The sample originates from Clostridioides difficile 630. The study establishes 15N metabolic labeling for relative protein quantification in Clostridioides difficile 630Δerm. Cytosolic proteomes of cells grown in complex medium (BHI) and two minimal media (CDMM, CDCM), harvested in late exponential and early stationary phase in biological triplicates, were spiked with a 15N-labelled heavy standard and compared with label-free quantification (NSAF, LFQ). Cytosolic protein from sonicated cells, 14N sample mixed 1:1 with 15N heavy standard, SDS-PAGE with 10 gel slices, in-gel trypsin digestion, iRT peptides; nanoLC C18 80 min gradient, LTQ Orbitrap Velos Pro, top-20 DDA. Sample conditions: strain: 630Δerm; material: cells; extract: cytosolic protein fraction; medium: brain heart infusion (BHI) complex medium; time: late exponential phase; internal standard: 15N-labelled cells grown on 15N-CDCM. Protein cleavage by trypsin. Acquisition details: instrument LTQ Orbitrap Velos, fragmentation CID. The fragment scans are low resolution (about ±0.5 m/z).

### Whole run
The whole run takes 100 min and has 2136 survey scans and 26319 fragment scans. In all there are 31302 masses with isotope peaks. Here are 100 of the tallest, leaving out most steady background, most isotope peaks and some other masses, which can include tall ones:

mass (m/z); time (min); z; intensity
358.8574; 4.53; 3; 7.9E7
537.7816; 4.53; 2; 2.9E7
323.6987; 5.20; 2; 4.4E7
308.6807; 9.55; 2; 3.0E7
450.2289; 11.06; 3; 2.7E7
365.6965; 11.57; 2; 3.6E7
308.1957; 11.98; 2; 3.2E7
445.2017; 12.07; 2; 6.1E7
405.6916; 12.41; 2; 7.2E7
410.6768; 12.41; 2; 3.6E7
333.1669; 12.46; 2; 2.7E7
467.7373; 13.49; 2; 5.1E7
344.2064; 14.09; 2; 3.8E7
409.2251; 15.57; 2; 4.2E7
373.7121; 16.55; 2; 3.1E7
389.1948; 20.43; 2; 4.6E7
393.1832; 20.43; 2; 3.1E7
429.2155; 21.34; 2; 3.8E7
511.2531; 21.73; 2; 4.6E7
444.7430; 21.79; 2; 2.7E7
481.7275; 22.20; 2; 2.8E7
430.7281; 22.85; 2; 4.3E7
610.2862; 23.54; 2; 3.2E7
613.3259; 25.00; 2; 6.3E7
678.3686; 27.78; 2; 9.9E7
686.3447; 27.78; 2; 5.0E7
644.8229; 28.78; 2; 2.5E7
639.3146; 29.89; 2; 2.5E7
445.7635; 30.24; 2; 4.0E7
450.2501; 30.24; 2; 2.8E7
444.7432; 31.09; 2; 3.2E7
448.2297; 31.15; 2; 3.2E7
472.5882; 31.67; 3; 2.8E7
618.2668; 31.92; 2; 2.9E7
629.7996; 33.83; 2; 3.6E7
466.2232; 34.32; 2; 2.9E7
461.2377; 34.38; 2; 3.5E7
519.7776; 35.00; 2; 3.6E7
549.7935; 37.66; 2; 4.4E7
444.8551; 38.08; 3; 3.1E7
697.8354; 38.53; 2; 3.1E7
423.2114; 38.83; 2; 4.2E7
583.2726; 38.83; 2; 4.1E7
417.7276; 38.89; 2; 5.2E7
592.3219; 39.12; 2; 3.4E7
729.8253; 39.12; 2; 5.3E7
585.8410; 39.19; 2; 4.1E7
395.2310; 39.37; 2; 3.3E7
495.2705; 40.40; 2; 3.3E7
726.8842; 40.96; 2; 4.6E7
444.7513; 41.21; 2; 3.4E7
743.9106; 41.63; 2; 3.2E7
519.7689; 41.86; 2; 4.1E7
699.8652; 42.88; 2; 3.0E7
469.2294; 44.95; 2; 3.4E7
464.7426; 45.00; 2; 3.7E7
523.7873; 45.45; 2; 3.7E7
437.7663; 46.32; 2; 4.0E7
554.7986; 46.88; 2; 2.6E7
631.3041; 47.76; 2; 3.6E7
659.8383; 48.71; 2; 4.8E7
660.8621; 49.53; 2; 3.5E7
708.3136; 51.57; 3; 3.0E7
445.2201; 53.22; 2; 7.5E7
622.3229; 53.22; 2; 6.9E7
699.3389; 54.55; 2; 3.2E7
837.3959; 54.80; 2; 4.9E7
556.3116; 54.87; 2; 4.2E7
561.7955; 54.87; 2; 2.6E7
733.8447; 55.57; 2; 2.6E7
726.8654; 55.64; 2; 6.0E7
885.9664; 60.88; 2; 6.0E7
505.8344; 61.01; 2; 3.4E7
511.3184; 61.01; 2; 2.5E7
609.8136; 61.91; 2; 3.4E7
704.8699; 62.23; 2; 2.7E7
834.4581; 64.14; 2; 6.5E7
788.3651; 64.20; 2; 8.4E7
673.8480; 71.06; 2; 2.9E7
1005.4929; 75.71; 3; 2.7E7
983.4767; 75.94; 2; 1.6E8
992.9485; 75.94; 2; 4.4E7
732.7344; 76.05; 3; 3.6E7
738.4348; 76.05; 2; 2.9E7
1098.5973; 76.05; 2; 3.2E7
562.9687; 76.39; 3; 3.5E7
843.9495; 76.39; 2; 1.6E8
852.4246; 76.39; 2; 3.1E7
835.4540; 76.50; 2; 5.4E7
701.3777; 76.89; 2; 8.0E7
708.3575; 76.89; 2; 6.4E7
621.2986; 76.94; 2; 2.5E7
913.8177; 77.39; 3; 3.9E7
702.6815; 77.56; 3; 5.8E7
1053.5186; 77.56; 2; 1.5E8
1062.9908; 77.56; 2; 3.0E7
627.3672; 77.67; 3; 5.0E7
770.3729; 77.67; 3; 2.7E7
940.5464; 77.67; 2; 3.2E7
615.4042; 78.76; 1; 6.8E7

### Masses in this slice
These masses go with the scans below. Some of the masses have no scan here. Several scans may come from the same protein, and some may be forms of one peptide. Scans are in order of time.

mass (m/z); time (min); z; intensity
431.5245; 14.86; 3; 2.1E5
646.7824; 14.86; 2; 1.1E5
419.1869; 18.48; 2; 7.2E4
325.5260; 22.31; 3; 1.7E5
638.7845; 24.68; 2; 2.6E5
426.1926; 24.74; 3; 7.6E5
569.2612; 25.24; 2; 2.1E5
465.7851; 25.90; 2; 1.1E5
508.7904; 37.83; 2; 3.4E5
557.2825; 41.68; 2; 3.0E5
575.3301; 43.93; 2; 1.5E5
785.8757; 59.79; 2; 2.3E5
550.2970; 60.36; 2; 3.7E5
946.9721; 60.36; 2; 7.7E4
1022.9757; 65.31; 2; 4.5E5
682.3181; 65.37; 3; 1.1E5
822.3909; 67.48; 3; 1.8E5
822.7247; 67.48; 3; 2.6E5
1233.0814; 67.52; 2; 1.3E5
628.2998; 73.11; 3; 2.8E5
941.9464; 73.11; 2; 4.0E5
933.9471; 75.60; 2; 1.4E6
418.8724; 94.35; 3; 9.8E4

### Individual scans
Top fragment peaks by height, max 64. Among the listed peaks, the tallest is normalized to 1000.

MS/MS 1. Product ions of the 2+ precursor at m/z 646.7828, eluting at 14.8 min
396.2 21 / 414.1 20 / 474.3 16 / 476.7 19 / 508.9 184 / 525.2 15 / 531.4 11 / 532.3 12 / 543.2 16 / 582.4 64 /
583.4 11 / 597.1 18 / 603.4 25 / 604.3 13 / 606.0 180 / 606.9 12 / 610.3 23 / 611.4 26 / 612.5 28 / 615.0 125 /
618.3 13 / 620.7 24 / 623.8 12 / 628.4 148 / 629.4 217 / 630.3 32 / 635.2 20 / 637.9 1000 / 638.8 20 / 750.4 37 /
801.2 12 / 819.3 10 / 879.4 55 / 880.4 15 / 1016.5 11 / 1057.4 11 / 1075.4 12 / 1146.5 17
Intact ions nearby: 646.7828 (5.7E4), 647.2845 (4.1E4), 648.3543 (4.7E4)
Candidates:
  EFHEM[+15.9949]EQQAK 0.99
Source protein: Type I restriction enzyme R protein N-terminal domain-containing protein (CD630_14970, Q18C17)
Annotated peaks: b3-H2O = 396.2; b3 = 414.1; y4 = 474.3; y8²⁺ = 508.9; y9²⁺ = 582.4; y5 = 603.4; y5 isotope = 604.3; p-H2O²⁺ = 637.9; y6 = 750.4; b6 = 819.3; y7 = 879.4; y7 isotope = 880.4; b8 = 1075.4

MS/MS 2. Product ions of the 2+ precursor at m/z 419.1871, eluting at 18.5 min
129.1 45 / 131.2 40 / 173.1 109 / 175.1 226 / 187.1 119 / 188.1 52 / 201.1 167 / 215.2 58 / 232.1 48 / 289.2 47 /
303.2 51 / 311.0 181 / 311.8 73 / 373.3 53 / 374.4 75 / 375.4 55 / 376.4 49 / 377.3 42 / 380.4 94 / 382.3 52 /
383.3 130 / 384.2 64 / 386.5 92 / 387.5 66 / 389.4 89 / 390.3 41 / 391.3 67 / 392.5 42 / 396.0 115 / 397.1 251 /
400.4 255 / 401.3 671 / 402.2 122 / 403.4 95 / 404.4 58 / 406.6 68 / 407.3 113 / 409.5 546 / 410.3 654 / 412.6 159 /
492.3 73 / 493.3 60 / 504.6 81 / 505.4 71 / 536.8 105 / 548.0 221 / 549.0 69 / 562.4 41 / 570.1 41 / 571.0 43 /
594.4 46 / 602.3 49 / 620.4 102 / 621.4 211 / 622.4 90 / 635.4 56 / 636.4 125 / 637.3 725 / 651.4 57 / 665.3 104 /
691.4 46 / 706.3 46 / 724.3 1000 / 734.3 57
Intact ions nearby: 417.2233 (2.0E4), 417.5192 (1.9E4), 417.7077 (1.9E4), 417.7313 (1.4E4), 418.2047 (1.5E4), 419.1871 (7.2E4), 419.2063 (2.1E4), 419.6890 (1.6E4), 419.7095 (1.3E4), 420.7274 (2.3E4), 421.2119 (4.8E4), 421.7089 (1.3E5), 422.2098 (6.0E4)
Candidates:
  ISDDMEK 0.75
  anything else 0.25
Source protein: Threonine synthase (thrC, Q185Q9), if the peptide is right
Annotated peaks: y1-H2O = 129.1; a2 = 173.1; b2 = 201.1; y3 = 407.3; p-H2O²⁺ = 410.3; b5 = 562.4; y5-NH3 = 620.4; y5 = 637.3; b6 = 691.4; y6-H2O = 706.3; y6 = 724.3

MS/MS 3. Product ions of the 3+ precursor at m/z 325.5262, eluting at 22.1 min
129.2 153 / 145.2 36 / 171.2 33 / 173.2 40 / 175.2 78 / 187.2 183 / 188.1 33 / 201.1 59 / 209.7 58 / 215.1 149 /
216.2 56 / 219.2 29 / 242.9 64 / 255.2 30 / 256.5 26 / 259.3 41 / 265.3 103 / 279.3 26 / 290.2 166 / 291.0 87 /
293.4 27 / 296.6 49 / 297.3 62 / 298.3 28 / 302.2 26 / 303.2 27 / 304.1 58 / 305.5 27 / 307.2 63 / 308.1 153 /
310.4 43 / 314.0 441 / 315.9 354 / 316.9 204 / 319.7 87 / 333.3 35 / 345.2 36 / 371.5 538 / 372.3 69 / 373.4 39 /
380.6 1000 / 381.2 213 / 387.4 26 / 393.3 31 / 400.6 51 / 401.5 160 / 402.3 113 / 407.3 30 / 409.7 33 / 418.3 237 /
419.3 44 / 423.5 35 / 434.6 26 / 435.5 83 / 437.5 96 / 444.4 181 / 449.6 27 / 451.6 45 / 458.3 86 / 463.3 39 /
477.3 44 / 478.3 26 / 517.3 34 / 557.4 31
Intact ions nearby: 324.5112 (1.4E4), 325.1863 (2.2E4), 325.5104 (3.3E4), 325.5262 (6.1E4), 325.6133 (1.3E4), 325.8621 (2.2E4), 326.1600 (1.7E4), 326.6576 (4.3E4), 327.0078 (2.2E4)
Candidates:
  SKELVKDR 0.99
Source protein: Type I restriction enzyme R protein N-terminal domain-containing protein (CD630_14970, Q18C17)
Annotated peaks: y1 = 175.2; y2 = 290.2; y5²⁺ = 315.9; p-H2O³⁺ = 319.7; b3 = 345.2; y6-H2O²⁺ = 371.5; y6²⁺ = 380.6; y3 = 418.3; y3 isotope = 419.3; y7-H2O²⁺ = 435.5; y7²⁺ = 444.4; b4 = 458.3; y4 = 517.3; b5 = 557.4

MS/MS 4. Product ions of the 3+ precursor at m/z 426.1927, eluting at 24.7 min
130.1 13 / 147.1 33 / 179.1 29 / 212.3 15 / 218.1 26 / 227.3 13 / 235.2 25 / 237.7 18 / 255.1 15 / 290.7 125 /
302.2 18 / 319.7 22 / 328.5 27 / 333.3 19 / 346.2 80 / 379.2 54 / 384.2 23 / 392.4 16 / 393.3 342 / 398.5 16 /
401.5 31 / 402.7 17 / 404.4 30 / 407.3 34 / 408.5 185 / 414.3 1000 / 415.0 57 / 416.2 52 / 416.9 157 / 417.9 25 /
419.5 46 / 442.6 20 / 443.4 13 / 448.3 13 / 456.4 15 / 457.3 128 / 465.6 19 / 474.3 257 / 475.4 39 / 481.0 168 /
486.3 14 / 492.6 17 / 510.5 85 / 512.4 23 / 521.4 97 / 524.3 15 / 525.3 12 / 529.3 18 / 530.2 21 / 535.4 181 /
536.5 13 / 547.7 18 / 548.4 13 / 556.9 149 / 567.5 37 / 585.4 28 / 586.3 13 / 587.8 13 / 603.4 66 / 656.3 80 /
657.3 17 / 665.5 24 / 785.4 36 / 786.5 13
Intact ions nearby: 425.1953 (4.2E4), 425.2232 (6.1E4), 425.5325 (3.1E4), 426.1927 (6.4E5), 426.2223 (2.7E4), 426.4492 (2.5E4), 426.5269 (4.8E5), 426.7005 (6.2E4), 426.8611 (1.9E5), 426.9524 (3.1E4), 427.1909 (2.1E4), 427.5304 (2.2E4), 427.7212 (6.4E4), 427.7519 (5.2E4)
Relative to scan 1, this peptide measures about 15.99 Da lighter. Shared peaks include that scan's b3, y4 and y5.
Candidates:
  EFHEMEQQAK 0.99
Source protein: Type I restriction enzyme R protein N-terminal domain-containing protein (CD630_14970, Q18C17)
Annotated peaks: y1 = 147.1; y2 = 218.1; y3 = 346.2; b6-H2O²⁺ = 393.3; b3 = 414.3; b7-H2O²⁺ or y4-NH3 = 457.3; y4 = 474.3; y4 isotope = 475.4; b8-H2O²⁺ = 521.4; b8²⁺ = 530.2; b9-H2O²⁺ = 556.9; y5-H2O = 585.4; y5-H2O isotope = 586.3; y5 = 603.4; b5-H2O = 656.3; b5-H2O isotope = 657.3; b6-H2O = 785.4; b6-H2O isotope = 786.5

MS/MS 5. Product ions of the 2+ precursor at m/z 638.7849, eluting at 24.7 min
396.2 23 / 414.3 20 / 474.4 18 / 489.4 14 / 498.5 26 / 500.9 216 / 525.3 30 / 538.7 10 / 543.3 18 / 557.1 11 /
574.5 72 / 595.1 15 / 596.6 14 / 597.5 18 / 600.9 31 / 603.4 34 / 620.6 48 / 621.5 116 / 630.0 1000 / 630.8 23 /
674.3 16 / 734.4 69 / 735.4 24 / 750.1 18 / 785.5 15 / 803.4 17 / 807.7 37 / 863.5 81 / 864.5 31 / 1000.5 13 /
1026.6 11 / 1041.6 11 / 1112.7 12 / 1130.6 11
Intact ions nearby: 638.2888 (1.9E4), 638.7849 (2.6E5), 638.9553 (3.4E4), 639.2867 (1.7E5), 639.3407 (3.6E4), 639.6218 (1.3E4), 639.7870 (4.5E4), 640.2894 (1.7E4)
Relative to scan 1, the neutral mass is about 16.00 Da lighter. Shared peaks include scan 1's y4 and y5. Shifted by that mass, divided by the ion's charge: scan 1's b6 to 803.4, y6 to 734.4, y7 to 863.5, y8²⁺ to 500.9, y9²⁺ to 574.5.
Candidates:
  EFHEMEQQAK 0.99
Source protein: Type I restriction enzyme R protein N-terminal domain-containing protein (CD630_14970, Q18C17)
Annotated peaks: b3-H2O = 396.2; y4 = 474.4; y8²⁺ = 500.9; b4-H2O = 525.3; y9²⁺ = 574.5; y5 = 603.4; p-H2O²⁺ = 630.0; b5 = 674.3; y6 = 734.4; y6 isotope = 735.4; b6 = 803.4; y7 = 863.5; y7 isotope = 864.5

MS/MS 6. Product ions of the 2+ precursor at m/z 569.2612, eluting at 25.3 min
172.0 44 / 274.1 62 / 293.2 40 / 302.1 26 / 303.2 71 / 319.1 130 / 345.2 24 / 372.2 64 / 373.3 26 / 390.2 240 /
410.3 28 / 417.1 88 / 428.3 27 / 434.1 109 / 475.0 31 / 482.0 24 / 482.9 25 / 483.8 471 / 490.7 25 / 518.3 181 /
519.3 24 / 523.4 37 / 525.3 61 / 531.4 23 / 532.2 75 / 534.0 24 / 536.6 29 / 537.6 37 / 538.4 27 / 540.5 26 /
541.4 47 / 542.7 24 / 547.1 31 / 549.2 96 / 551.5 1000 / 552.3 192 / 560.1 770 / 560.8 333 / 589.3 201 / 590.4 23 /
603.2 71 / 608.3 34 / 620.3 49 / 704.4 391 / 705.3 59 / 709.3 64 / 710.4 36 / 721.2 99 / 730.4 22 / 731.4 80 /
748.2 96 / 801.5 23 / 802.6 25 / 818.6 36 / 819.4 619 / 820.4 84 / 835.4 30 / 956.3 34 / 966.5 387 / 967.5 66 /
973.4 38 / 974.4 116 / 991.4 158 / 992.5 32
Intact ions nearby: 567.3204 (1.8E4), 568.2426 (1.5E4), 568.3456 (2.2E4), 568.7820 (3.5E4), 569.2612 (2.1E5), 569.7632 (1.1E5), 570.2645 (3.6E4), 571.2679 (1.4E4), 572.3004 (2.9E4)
Candidates:
  GNFDDAQSGVK 0.99
Source protein: Threonine synthase (thrC, Q185Q9)
Annotated peaks: b2 = 172.0; b3-NH3 = 302.1; y3 = 303.2; b3 = 319.1; y4-H2O = 372.2; y4 = 390.2; b4-NH3 = 417.1; b4 = 434.1; y9²⁺ = 483.8; y5 = 518.3; y5 isotope = 519.3; b5-NH3 = 532.2; b5 = 549.2; p-H2O²⁺ = 560.1; y6 = 589.3; y6 isotope = 590.4; b6-NH3 = 603.2; b6 = 620.3; y7 = 704.4; y7 isotope = 705.3; b7-H2O = 730.4; b7-NH3 = 731.4; b7 = 748.2; y8-H2O = 801.5; y8 = 819.4; y8 isotope = 820.4; b8 = 835.4; y9 = 966.5; y9 isotope = 967.5; b10-H2O = 973.4; b10-NH3 = 974.4; b10 = 991.4; b10 isotope = 992.5

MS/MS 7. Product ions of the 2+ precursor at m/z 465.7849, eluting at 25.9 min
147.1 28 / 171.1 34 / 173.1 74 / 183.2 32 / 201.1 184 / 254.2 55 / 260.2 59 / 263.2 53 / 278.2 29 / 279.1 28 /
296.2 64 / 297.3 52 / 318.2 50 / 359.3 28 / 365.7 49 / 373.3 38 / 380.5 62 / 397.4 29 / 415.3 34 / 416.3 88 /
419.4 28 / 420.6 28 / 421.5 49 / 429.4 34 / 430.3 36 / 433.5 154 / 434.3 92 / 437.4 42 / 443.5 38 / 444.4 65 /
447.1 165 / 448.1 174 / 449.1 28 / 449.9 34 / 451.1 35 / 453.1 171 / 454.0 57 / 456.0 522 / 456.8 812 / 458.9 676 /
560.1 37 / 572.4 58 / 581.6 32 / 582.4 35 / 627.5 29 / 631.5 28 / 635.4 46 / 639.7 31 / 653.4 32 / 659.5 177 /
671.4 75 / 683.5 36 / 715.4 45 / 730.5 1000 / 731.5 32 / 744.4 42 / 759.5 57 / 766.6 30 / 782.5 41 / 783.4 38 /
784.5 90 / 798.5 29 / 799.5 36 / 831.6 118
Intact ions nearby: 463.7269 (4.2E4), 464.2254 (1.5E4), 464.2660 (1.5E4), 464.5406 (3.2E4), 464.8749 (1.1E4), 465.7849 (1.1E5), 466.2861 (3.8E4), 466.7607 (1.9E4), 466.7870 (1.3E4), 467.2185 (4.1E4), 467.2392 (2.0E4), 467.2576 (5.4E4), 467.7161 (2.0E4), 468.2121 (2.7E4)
Candidates:
  VTASQAIIK 0.99
Source protein: Threonine synthase (thrC, Q185Q9)
Annotated peaks: y1 = 147.1; a2 = 173.1; b2-H2O = 183.2; b2 = 201.1; b3-H2O = 254.2; y2 = 260.2; b4 = 359.3; y3 = 373.3; y8²⁺ = 416.3; y4 = 444.4; p-H2O²⁺ = 456.8; y5 = 572.4; b7-H2O = 653.4; y6 = 659.5; b7 = 671.4; y7 = 730.5; y7 isotope = 731.5; b8-H2O = 766.6; b8 = 784.5; y8 = 831.6

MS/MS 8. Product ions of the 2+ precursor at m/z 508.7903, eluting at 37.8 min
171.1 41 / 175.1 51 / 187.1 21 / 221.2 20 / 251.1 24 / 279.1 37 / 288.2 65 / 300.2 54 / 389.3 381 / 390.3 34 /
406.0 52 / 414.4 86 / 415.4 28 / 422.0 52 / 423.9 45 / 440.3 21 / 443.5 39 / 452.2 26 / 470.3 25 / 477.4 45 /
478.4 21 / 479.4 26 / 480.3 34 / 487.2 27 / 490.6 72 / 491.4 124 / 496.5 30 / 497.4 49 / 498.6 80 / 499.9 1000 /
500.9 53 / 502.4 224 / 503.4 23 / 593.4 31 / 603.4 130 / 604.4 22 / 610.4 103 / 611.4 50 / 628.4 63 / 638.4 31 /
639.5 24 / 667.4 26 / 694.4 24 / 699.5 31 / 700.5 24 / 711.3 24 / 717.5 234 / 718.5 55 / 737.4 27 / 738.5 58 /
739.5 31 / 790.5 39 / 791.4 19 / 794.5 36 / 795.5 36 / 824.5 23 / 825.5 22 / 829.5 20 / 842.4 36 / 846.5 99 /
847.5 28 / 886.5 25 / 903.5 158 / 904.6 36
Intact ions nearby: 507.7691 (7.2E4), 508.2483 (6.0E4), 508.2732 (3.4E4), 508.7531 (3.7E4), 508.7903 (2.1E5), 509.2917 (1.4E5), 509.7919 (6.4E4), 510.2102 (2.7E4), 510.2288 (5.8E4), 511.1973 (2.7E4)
Candidates:
  LGENTITIR 0.99
Source protein: ABC-type transport system, sugar-family ATP-binding protein (CD630_24560, Q182E3)
Annotated peaks: b2 = 171.1; y1 = 175.1; y2 = 288.2; b3 = 300.2; y3 = 389.3; y3 isotope = 390.3; b4 = 414.4; b4 isotope = 415.4; b5-H2O = 497.4; p-H2O²⁺ = 499.9; y4 = 502.4; y4 isotope = 503.4; y5 = 603.4; y5 isotope = 604.4; b6-H2O = 610.4; b6 = 628.4; y6-H2O = 699.5; b7-H2O = 711.3; y6 = 717.5; y6 isotope = 718.5; b8-H2O = 824.5; y7-NH3 = 829.5; b8 = 842.4; y7 = 846.5; y7 isotope = 847.5; y8-NH3 = 886.5; y8 = 903.5; y8 isotope = 904.6

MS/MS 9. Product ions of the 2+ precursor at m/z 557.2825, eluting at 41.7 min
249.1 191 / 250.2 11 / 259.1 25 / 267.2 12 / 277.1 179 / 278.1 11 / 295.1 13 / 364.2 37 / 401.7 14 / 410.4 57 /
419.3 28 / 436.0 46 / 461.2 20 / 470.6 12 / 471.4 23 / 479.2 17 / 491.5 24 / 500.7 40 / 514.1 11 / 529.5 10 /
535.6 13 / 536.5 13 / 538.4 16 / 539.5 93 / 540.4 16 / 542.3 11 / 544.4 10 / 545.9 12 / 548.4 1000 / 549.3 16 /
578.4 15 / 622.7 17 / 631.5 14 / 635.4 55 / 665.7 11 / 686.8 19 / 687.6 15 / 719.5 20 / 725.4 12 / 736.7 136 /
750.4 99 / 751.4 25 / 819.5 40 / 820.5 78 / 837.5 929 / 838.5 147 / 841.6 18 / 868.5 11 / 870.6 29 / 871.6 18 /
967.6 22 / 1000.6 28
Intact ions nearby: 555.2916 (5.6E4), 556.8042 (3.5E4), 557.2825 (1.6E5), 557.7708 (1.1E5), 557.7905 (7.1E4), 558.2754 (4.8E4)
Candidates:
  LYSN[+0.9840]GFNAVK 0.99
Source protein: ABC-type transport system, sugar-family ATP-binding protein (CD630_24560, Q182E3)
Annotated peaks: a2 = 249.1; b2-H2O = 259.1; b2 = 277.1; b3 = 364.2; y8-H2O²⁺ = 410.4; y8²⁺ = 419.3; b4-H2O = 461.2; y9²⁺ = 500.7; p-H2O²⁺ = 548.4; y6 = 635.4; y7 = 750.4; y7 isotope = 751.4; y8-H2O = 819.5; y8-NH3 = 820.5; y8 = 837.5; y8 isotope = 838.5; b9 = 967.6; y9 = 1000.6

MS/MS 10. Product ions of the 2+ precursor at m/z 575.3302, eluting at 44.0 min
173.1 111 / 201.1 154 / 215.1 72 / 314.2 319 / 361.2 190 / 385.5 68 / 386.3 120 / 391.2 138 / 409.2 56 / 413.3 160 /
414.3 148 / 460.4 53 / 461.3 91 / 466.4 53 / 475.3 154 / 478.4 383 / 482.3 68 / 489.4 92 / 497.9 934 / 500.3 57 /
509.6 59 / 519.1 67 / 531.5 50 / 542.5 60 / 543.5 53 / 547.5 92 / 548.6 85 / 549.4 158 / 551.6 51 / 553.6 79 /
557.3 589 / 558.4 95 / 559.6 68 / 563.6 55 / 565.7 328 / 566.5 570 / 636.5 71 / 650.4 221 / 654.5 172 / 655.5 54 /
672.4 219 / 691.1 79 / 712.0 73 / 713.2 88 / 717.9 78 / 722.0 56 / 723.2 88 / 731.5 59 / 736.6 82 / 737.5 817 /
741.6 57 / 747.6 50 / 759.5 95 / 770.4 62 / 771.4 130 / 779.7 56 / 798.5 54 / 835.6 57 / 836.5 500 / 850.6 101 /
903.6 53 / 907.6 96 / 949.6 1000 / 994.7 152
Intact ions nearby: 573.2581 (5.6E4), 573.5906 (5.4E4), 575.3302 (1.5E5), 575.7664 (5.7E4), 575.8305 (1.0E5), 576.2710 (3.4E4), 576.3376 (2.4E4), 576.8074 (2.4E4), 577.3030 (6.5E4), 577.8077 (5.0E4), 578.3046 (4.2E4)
Candidates:
  TVIVSTASPFK 0.99
Source protein: Threonine synthase (thrC, Q185Q9)
Annotated peaks: a2 = 173.1; b2 = 201.1; b3 = 314.2; a4 = 385.5; y3 = 391.2; b4 = 413.3; y4-NH3 = 461.3; y9²⁺ = 475.3; y4 = 478.4; b5-H2O = 482.3; b5 = 500.3; y5 = 549.4; p-H2O²⁺ = 566.5; y6 = 650.4; b7-H2O = 654.5; b7 = 672.4; a8 = 731.5; y7 = 737.5; b8-H2O = 741.6; b8 = 759.5; y8 = 836.5; y9 = 949.6

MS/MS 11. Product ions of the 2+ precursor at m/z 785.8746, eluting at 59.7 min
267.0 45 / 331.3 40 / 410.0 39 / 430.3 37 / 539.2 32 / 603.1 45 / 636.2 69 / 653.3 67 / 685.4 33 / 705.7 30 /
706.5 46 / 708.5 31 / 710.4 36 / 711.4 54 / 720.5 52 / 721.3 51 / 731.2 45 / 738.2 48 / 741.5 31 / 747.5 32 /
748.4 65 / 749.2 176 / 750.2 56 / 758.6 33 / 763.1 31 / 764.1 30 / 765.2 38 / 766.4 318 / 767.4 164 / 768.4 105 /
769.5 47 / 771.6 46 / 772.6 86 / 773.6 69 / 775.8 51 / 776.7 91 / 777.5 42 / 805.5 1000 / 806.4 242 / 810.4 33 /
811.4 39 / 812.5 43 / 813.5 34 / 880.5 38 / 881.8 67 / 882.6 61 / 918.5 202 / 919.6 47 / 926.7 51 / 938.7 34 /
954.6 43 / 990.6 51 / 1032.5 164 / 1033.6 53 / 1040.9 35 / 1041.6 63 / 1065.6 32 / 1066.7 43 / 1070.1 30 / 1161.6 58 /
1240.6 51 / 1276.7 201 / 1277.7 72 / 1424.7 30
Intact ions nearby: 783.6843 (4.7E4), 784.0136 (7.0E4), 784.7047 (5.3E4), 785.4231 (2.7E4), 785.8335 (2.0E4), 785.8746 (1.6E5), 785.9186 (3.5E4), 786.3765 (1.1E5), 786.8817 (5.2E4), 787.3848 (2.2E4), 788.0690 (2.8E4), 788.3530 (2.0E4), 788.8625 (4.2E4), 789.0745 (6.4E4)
Candidates:
  MYDENLPYDVALK 0.99
Source protein: Homoserine dehydrogenase (hom1, Q18B25)
Annotated peaks: y3 = 331.3; b3 = 410.0; y4 = 430.3; b4 = 539.2; b5-NH3 = 636.2; b5 = 653.3; y6 = 708.5; y12²⁺ = 720.5; b6-H2O = 748.4; b6-NH3 = 749.2; b6-NH3 isotope = 750.2; b6 = 766.4; b6 isotope = 767.4; p-H2O²⁺ = 776.7; y7 = 805.5; y7 isotope = 806.4; y8 = 918.5; y8 isotope = 919.6; y9 = 1032.5; y9 isotope = 1033.6; y10 = 1161.6; b10 = 1240.6; y11 = 1276.7; y11 isotope = 1277.7; b12 = 1424.7

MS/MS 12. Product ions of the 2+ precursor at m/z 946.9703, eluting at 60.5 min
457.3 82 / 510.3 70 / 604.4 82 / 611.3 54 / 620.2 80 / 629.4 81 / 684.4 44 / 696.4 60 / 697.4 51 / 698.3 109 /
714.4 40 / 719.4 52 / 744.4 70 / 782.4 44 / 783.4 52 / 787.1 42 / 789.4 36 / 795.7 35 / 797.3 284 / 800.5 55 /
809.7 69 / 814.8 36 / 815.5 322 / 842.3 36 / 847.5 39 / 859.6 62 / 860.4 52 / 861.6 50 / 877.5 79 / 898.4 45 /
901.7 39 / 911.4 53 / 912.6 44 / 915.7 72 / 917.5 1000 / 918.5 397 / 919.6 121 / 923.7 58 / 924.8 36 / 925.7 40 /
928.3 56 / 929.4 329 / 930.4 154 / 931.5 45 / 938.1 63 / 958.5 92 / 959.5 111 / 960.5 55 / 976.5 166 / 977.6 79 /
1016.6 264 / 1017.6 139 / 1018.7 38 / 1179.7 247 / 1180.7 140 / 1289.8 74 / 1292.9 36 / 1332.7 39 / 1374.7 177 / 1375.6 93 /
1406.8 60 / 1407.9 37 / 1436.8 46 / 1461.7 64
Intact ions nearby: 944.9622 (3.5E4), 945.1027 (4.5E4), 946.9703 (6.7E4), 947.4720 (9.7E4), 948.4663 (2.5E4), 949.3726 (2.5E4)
Candidates:
  GISNDGGLYVPSEFPNVK 0.99
Source protein: Threonine synthase (thrC, Q185Q9)
Annotated peaks: y4 = 457.3; y5 = 604.4; b8-H2O = 696.4; b8 = 714.4; b9-H2O = 859.6; b9 = 877.5; y8 = 917.5; y8 isotope = 918.5; p-H2O²⁺ = 938.1; b10-H2O = 958.5; b10-NH3 = 959.5; b10-NH3 isotope = 960.5; b10 = 976.5; b10 isotope = 977.6; y9 = 1016.6; y9 isotope = 1017.6; y10 = 1179.7; y10 isotope = 1180.7; b13 = 1289.8; y11 = 1292.9; y12-NH3 = 1332.7; y13 = 1406.8; y13 isotope = 1407.9; b14 = 1436.8

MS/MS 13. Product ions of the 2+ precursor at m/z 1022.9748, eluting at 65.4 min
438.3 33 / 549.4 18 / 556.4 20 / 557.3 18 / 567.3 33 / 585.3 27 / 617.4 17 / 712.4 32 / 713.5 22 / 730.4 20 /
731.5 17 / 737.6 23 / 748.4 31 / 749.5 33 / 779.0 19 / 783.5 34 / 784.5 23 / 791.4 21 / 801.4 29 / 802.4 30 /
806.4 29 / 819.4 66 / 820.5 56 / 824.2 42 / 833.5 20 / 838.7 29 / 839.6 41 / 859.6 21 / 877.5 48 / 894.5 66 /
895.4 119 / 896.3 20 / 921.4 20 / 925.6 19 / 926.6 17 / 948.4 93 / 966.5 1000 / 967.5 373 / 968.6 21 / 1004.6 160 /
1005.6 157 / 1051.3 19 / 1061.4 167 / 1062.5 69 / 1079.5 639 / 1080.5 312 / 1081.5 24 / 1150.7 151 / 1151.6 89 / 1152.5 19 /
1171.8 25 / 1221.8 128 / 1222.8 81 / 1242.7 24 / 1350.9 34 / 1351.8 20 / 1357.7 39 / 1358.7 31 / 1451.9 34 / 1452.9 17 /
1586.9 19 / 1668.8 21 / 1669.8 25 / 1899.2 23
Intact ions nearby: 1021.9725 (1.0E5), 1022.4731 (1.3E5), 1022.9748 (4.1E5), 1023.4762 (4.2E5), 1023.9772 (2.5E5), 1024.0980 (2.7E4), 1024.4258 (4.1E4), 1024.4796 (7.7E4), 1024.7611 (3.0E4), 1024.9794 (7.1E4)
Candidates:
  GEEYDTEAALPTYDIMVK 0.99
Source protein: Type I restriction enzyme R protein N-terminal domain-containing protein (CD630_14970, Q18C17)
Annotated peaks: b7-H2O = 806.4; b7 = 824.2; b8-H2O = 877.5; b8 = 895.4; b8 isotope = 896.3; b9-H2O = 948.4; y8 or b9 = 966.5; b10-H2O = 1061.4; y9 or b10 = 1079.5; y10 = 1150.7; y10 isotope = 1151.6; y11 = 1221.8; y11 isotope = 1222.8; y12 = 1350.9; y12 isotope = 1351.8; y13 = 1451.9; y13 isotope = 1452.9; b15 = 1668.8; b15 isotope = 1669.8

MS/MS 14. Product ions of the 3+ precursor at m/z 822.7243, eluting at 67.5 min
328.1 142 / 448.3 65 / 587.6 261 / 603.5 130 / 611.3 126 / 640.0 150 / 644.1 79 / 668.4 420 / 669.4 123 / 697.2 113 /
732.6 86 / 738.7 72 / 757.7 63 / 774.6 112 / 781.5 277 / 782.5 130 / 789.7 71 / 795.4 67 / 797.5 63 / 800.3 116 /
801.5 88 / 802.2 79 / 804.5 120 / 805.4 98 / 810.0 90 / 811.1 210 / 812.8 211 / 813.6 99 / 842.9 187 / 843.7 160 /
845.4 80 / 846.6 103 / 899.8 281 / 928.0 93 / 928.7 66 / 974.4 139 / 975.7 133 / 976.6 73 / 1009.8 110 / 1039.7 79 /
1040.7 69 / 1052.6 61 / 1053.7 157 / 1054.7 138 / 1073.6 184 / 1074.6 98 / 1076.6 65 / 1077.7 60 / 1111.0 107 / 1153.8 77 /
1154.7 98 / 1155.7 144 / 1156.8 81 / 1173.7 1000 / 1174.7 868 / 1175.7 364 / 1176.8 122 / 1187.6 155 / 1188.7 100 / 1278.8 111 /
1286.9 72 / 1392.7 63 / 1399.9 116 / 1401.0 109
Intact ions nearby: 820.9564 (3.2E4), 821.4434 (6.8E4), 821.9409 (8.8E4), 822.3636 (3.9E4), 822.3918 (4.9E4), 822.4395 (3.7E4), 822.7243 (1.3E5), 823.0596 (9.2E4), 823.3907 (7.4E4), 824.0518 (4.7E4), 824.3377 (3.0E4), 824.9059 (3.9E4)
Candidates:
  QAQELGFAEVNPDADVLGYDSAR via the M+1 peak 0.98
Source protein: Homoserine dehydrogenase (hom1, Q18B25)
Annotated peaks: b3 = 328.1; y4 = 448.3; y5 = 611.3; y12²⁺ = 640.0; y6 = 668.4; y6 isotope = 669.4; y13²⁺ = 697.2; b7 = 774.6; y7 = 781.5; y7 isotope = 782.5; y15²⁺ = 811.1; b16²⁺ = 842.9; b8 = 845.4; y16²⁺ = 846.6; b17²⁺ = 899.8; b18²⁺ = 928.0; b9 = 974.4; b19²⁺ = 1009.8; b10 = 1073.6; b10 isotope = 1074.6; b11 = 1187.6; b11 isotope = 1188.7; y12 = 1278.8; y13 = 1392.7

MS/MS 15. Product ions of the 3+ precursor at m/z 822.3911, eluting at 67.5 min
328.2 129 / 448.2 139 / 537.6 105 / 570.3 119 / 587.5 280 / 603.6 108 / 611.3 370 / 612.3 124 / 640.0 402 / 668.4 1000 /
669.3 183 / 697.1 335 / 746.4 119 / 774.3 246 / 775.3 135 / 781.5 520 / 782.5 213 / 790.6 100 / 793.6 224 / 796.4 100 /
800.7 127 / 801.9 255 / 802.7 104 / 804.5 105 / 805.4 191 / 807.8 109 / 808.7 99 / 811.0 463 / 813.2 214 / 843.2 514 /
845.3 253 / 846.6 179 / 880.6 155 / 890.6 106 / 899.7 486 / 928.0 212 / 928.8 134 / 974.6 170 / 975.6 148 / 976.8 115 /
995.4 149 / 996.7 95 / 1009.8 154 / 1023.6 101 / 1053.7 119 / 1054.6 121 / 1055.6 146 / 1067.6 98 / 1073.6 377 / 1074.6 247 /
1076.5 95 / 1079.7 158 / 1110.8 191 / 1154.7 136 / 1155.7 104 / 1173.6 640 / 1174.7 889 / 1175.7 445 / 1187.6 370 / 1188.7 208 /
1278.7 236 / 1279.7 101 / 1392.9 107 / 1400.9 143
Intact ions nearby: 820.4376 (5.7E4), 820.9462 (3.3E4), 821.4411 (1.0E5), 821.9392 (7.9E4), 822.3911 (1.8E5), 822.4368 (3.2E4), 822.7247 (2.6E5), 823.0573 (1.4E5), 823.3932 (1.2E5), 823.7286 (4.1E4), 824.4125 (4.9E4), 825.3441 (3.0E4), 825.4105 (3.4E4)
Candidates:
  QAQELGFAEVNPDADVLGYDSAR 0.98
Source protein: Homoserine dehydrogenase (hom1, Q18B25)
Annotated peaks: b3 = 328.2; y4 = 448.2; b5 = 570.3; y5 = 611.3; y5 isotope = 612.3; y12²⁺ = 640.0; y6 = 668.4; y6 isotope = 669.3; y13²⁺ = 697.1; y14²⁺ = 746.4; b7 = 774.3; b7 isotope = 775.3; y7 = 781.5; y7 isotope = 782.5; b15²⁺ = 793.6; y15²⁺ = 811.0; b16²⁺ = 843.2; b8 = 845.3; y8 = 880.6; b17-H2O²⁺ = 890.6; b17²⁺ = 899.7; b18²⁺ = 928.0; b9 = 974.6; y9 = 995.4; b19²⁺ = 1009.8; b10-H2O = 1055.6; b10 = 1073.6; b10 isotope = 1074.6; b21²⁺ = 1110.8; b11 = 1187.6; b11 isotope = 1188.7; y12 = 1278.7; y12 isotope = 1279.7

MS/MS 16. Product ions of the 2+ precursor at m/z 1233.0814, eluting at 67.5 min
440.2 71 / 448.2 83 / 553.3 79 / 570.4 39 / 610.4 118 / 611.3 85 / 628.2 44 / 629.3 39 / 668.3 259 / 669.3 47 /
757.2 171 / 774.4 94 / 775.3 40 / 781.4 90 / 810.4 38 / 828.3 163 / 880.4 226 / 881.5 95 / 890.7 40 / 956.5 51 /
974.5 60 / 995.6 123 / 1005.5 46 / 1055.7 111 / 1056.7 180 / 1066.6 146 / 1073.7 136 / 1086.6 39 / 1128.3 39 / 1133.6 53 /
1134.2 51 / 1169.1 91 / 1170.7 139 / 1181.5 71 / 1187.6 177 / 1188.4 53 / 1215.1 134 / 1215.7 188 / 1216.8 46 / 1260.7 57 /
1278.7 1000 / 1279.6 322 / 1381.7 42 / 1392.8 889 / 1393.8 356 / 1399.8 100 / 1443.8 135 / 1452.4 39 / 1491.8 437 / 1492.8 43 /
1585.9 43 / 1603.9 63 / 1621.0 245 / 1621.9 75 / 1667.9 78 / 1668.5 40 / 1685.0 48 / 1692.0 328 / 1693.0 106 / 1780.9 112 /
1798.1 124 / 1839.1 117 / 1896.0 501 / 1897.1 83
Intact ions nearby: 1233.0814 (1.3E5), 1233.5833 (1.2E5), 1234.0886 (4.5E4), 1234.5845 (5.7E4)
Same neutral mass as scan 15, at another charge and at about the same time. Shared peaks include scan 15's b10, b11, y4, y6, y7, y8, y9 and y12.
Candidates:
  QAQELGFAEVNPDADVLGYDSAR 0.99
Source protein: Homoserine dehydrogenase (hom1, Q18B25)
Annotated peaks: b4-NH3 = 440.2; y4 = 448.2; b5-NH3 = 553.3; b5 = 570.4; b6-NH3 = 610.4; y6 = 668.3; y6 isotope = 669.3; b7 = 774.4; b7 isotope = 775.3; y7 = 781.4; b8-NH3 = 828.3; y8 = 880.4; y8 isotope = 881.5; b9-H2O = 956.5; b9 = 974.5; y9 = 995.6; b10-H2O = 1055.7; b10-NH3 = 1056.7; y10 = 1066.6; b10 = 1073.7; y21²⁺ = 1133.6; y22²⁺ = 1169.1; b11-NH3 = 1170.7; y11 = 1181.5; b11 = 1187.6; y12-H2O = 1260.7; y12 = 1278.7; y12 isotope = 1279.6; b13-H2O = 1381.7; y13 = 1392.8; y13 isotope = 1393.8; b13 = 1399.8; y14 = 1491.8; y14 isotope = 1492.8; b15 = 1585.9; y15-NH3 = 1603.9; y15 = 1621.0; y15 isotope = 1621.9; b16-NH3 = 1667.9; b16 = 1685.0; y16 = 1692.0; y16 isotope = 1693.0; b17-NH3 = 1780.9; b17 = 1798.1; y17 = 1839.1; y18 = 1896.0; y18 isotope = 1897.1

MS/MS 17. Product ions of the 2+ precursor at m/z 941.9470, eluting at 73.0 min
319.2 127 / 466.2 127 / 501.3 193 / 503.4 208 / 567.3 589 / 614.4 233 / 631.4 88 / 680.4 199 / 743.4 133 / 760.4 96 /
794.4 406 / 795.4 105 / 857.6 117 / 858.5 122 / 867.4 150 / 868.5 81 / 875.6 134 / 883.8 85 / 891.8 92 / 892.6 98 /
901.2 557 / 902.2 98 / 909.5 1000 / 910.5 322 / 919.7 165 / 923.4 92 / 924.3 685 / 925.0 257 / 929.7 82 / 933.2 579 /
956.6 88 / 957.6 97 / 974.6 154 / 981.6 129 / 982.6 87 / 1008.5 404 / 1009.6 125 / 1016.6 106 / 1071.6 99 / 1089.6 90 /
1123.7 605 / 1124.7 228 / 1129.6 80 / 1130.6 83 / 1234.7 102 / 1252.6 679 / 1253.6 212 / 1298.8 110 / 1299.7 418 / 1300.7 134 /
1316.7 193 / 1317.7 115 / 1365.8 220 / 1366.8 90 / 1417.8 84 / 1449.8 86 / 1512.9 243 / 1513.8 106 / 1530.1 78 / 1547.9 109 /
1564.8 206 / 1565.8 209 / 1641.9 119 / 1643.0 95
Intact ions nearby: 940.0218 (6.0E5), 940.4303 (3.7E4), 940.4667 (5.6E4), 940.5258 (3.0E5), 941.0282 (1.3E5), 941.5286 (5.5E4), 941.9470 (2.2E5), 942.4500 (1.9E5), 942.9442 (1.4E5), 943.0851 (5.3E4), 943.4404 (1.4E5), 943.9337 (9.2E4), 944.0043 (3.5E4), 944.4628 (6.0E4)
Candidates:
  QIEFLEDVDNITM[+15.9949]SGR 0.99
Source protein: Type I restriction enzyme R protein N-terminal domain-containing protein (CD630_14970, Q18C17)
Annotated peaks: y3 = 319.2; y4 = 466.2; b4-NH3 = 501.3; y5 = 567.3; b5-NH3 = 614.4; b5 = 631.4; y6 = 680.4; b6-NH3 = 743.4; b6 = 760.4; y7 = 794.4; y7 isotope = 795.4; b7-NH3 = 858.5; b7 = 875.6; y8 = 909.5; y8 isotope = 910.5; p-H2O²⁺ = 933.2; b8-H2O = 956.6; b8-NH3 = 957.6; b8 = 974.6; y9 = 1008.5; y9 isotope = 1009.6; b9-H2O = 1071.6; b9 = 1089.6; y10 = 1123.7; y10 isotope = 1124.7; y11-H2O = 1234.7; y11 = 1252.6; y11 isotope = 1253.6; b11-H2O = 1298.8; b11-NH3 = 1299.7; b11-NH3 isotope = 1300.7; b11 = 1316.7; b11 isotope = 1317.7; y12 = 1365.8; y12 isotope = 1366.8; b12 = 1417.8; y13 = 1512.9; y13 isotope = 1513.8; b13-NH3 = 1547.9; b13 = 1564.8; b13 isotope = 1565.8; y14 = 1641.9; y14 isotope = 1643.0

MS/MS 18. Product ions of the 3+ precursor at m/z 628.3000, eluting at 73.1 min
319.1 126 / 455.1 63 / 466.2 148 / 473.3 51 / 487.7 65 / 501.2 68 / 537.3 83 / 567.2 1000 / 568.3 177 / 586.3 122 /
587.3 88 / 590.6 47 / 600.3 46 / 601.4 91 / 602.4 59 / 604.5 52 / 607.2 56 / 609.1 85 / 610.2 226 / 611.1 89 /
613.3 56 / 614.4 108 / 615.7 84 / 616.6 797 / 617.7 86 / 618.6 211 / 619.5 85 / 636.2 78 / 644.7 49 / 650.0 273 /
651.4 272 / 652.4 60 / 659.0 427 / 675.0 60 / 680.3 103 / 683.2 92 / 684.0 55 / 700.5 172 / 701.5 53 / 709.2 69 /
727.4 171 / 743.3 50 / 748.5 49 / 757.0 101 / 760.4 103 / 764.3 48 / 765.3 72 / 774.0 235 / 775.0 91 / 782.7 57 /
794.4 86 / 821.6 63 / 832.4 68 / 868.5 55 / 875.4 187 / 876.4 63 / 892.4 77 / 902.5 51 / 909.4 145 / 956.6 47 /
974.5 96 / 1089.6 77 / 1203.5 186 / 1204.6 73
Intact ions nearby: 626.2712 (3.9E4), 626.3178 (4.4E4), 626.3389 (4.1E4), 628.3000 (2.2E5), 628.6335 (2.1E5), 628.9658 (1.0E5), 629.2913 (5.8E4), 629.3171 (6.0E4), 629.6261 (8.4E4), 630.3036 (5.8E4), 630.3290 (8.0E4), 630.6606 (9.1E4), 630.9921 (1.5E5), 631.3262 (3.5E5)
The same neutral mass as scan 17, in a different charge state and at about the same time. Shared peaks include scan 17's b8, b9, y3, y4, y5, y6, y7 and y8.
Candidates:
  QIEFLEDVDNITM[+15.9949]SGR 0.99
Source protein: Type I restriction enzyme R protein N-terminal domain-containing protein (CD630_14970, Q18C17)
Annotated peaks: y3 = 319.1; y8²⁺ = 455.1; y4 = 466.2; b8²⁺ = 487.7; b4-NH3 = 501.2; y5 = 567.2; y5 isotope = 568.3; b5-H2O = 613.3; b5-NH3 = 614.4; b11-H2O²⁺ = 650.0; b11²⁺ = 659.0; y6 = 680.3; y12²⁺ = 683.2; b12-H2O²⁺ = 700.5; b6-NH3 = 743.3; y13²⁺ = 757.0; b6 = 760.4; b13-H2O²⁺ = 774.0; y7 = 794.4; b7 = 875.4; b7 isotope = 876.4; y8 = 909.4; b8 = 974.5; b9 = 1089.6; b10 = 1203.5; b10 isotope = 1204.6

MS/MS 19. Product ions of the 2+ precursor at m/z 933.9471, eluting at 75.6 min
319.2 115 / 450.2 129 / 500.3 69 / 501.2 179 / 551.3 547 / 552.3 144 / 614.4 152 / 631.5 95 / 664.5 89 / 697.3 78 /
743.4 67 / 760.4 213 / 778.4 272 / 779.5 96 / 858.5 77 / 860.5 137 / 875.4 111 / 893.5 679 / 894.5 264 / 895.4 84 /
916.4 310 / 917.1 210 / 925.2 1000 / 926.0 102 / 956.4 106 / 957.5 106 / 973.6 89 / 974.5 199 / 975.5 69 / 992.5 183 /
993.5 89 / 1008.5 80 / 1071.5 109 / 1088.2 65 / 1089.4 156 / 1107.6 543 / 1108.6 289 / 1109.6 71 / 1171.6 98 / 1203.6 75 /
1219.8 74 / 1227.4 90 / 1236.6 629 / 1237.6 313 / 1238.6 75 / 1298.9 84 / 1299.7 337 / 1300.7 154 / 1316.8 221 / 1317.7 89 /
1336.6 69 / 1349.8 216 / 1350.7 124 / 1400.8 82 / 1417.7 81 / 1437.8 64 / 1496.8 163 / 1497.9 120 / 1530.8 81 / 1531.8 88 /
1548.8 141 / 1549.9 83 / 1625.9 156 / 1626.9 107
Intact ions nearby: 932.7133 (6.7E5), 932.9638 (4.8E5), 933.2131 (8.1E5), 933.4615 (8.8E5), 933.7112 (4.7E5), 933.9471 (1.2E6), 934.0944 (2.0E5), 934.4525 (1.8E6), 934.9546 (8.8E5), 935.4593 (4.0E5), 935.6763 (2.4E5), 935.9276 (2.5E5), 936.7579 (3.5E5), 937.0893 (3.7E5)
Relative to scan 18, the neutral mass is about 16.00 Da lighter. The peaks in common include scan 18's b6, b7, b8, b10 and y3. Moved by the same mass: that scan's y4 to 450.2, y5 to 551.3, y6 to 664.5, y7 to 778.4, y8 to 893.5.
Candidates:
  QIEFLEDVDNITMSGR 0.99
Source protein: Type I restriction enzyme R protein N-terminal domain-containing protein (CD630_14970, Q18C17)
Annotated peaks: y3 = 319.2; y4 = 450.2; b4-H2O = 500.3; b4-NH3 = 501.2; y5 = 551.3; y5 isotope = 552.3; b5-NH3 = 614.4; b5 = 631.5; y6 = 664.5; b6-NH3 = 743.4; b6 = 760.4; y7 = 778.4; y7 isotope = 779.5; b7-NH3 = 858.5; b7 = 875.4; y8 = 893.5; y8 isotope = 894.5; p-H2O²⁺ = 925.2; b8 = 974.5; y9 = 992.5; y9 isotope = 993.5; b9-H2O = 1071.5; y10 = 1107.6; y10 isotope = 1108.6; b10 = 1203.6; y11 = 1236.6; y11 isotope = 1237.6; b11-NH3 = 1299.7; b11-NH3 isotope = 1300.7; b11 = 1316.8; b11 isotope = 1317.7; y12 = 1349.8; y12 isotope = 1350.7; b12-NH3 = 1400.8; b12 = 1417.7; y13 = 1496.8; y13 isotope = 1497.9; b13-H2O = 1530.8; b13-NH3 = 1531.8; b13 = 1548.8; b13 isotope = 1549.9; y14 = 1625.9; y14 isotope = 1626.9

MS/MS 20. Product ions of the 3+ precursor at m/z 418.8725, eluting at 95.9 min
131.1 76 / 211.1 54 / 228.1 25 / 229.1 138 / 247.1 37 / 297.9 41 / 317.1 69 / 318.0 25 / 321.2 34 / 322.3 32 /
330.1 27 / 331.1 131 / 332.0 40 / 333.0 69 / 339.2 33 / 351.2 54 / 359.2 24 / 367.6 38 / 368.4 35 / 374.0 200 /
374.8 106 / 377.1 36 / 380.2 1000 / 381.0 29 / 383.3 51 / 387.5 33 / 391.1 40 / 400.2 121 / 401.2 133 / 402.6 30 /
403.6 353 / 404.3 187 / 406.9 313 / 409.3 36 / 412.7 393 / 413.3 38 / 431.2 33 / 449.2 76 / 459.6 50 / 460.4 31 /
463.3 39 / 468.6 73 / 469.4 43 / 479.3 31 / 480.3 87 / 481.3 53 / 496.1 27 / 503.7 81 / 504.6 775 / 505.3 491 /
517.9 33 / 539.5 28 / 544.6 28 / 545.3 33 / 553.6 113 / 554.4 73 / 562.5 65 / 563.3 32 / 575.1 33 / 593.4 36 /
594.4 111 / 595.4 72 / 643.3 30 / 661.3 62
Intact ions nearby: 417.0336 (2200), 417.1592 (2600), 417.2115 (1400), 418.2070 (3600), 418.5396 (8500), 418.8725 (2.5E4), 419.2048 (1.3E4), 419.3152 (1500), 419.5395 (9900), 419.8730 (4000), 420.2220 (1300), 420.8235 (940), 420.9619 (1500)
Candidates: not identified

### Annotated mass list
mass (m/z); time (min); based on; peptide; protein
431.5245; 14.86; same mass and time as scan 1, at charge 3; EFHEM[+15.9949]EQQAK; Type I restriction enzyme R protein N-terminal domain-containing protein (Q18C17)
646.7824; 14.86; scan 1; EFHEM[+15.9949]EQQAK; Type I restriction enzyme R protein N-terminal domain-containing protein (Q18C17)
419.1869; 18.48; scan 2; ISDDMEK (uncertain); thrC, if the peptide is right
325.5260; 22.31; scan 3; SKELVKDR; Type I restriction enzyme R protein N-terminal domain-containing protein (Q18C17)
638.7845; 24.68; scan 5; EFHEMEQQAK; Type I restriction enzyme R protein N-terminal domain-containing protein (Q18C17)
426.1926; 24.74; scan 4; EFHEMEQQAK; Type I restriction enzyme R protein N-terminal domain-containing protein (Q18C17)
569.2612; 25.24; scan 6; GNFDDAQSGVK; thrC
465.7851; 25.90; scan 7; VTASQAIIK; thrC
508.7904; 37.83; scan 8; LGENTITIR; ABC-type transport system, sugar-family ATP-binding protein (Q182E3)
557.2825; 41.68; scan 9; LYSN[+0.9840]GFNAVK; ABC-type transport system, sugar-family ATP-binding protein (Q182E3)
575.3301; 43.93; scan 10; TVIVSTASPFK; thrC
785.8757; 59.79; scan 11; MYDENLPYDVALK; hom1
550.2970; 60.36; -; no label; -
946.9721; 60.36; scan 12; GISNDGGLYVPSEFPNVK; thrC
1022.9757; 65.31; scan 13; GEEYDTEAALPTYDIMVK; Type I restriction enzyme R protein N-terminal domain-containing protein (Q18C17)
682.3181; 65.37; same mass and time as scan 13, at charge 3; GEEYDTEAALPTYDIMVK; Type I restriction enzyme R protein N-terminal domain-containing protein (Q18C17)
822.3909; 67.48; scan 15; QAQELGFAEVNPDADVLGYDSAR; hom1
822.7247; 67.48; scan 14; QAQELGFAEVNPDADVLGYDSAR via the M+1 peak; hom1
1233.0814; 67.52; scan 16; QAQELGFAEVNPDADVLGYDSAR; hom1
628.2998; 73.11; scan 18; QIEFLEDVDNITM[+15.9949]SGR; Type I restriction enzyme R protein N-terminal domain-containing protein (Q18C17)
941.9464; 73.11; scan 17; QIEFLEDVDNITM[+15.9949]SGR; Type I restriction enzyme R protein N-terminal domain-containing protein (Q18C17)
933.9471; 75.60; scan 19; QIEFLEDVDNITMSGR; Type I restriction enzyme R protein N-terminal domain-containing protein (Q18C17)
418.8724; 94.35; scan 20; no label; -

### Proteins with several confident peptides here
- Scans 1, 3, 4, 5, 13, 17, 18 and 19: 4 peptides of Type I restriction enzyme R protein N-terminal domain-containing protein (CD630_14970, Q18C17). These scans cover residues 2-9, 78-93 and 109-136 of its 158 residues.
- Scans 6, 7, 10 and 12: 4 peptides of Threonine synthase (thrC, Q185Q9). These scans cover residues 13-39, 192-202 and 417-427 of its 493 residues. Scan 2 may belong here too.
- Scans 8 and 9: 2 peptides of ABC-type transport system, sugar-family ATP-binding protein (CD630_24560, Q182E3). These scans cover residues 12-21 and 327-335 of its 369 residues.
- Scans 11, 14, 15 and 16: 2 peptides of Homoserine dehydrogenase (hom1, Q18B25). These scans cover residues 158-193 of its 401 residues.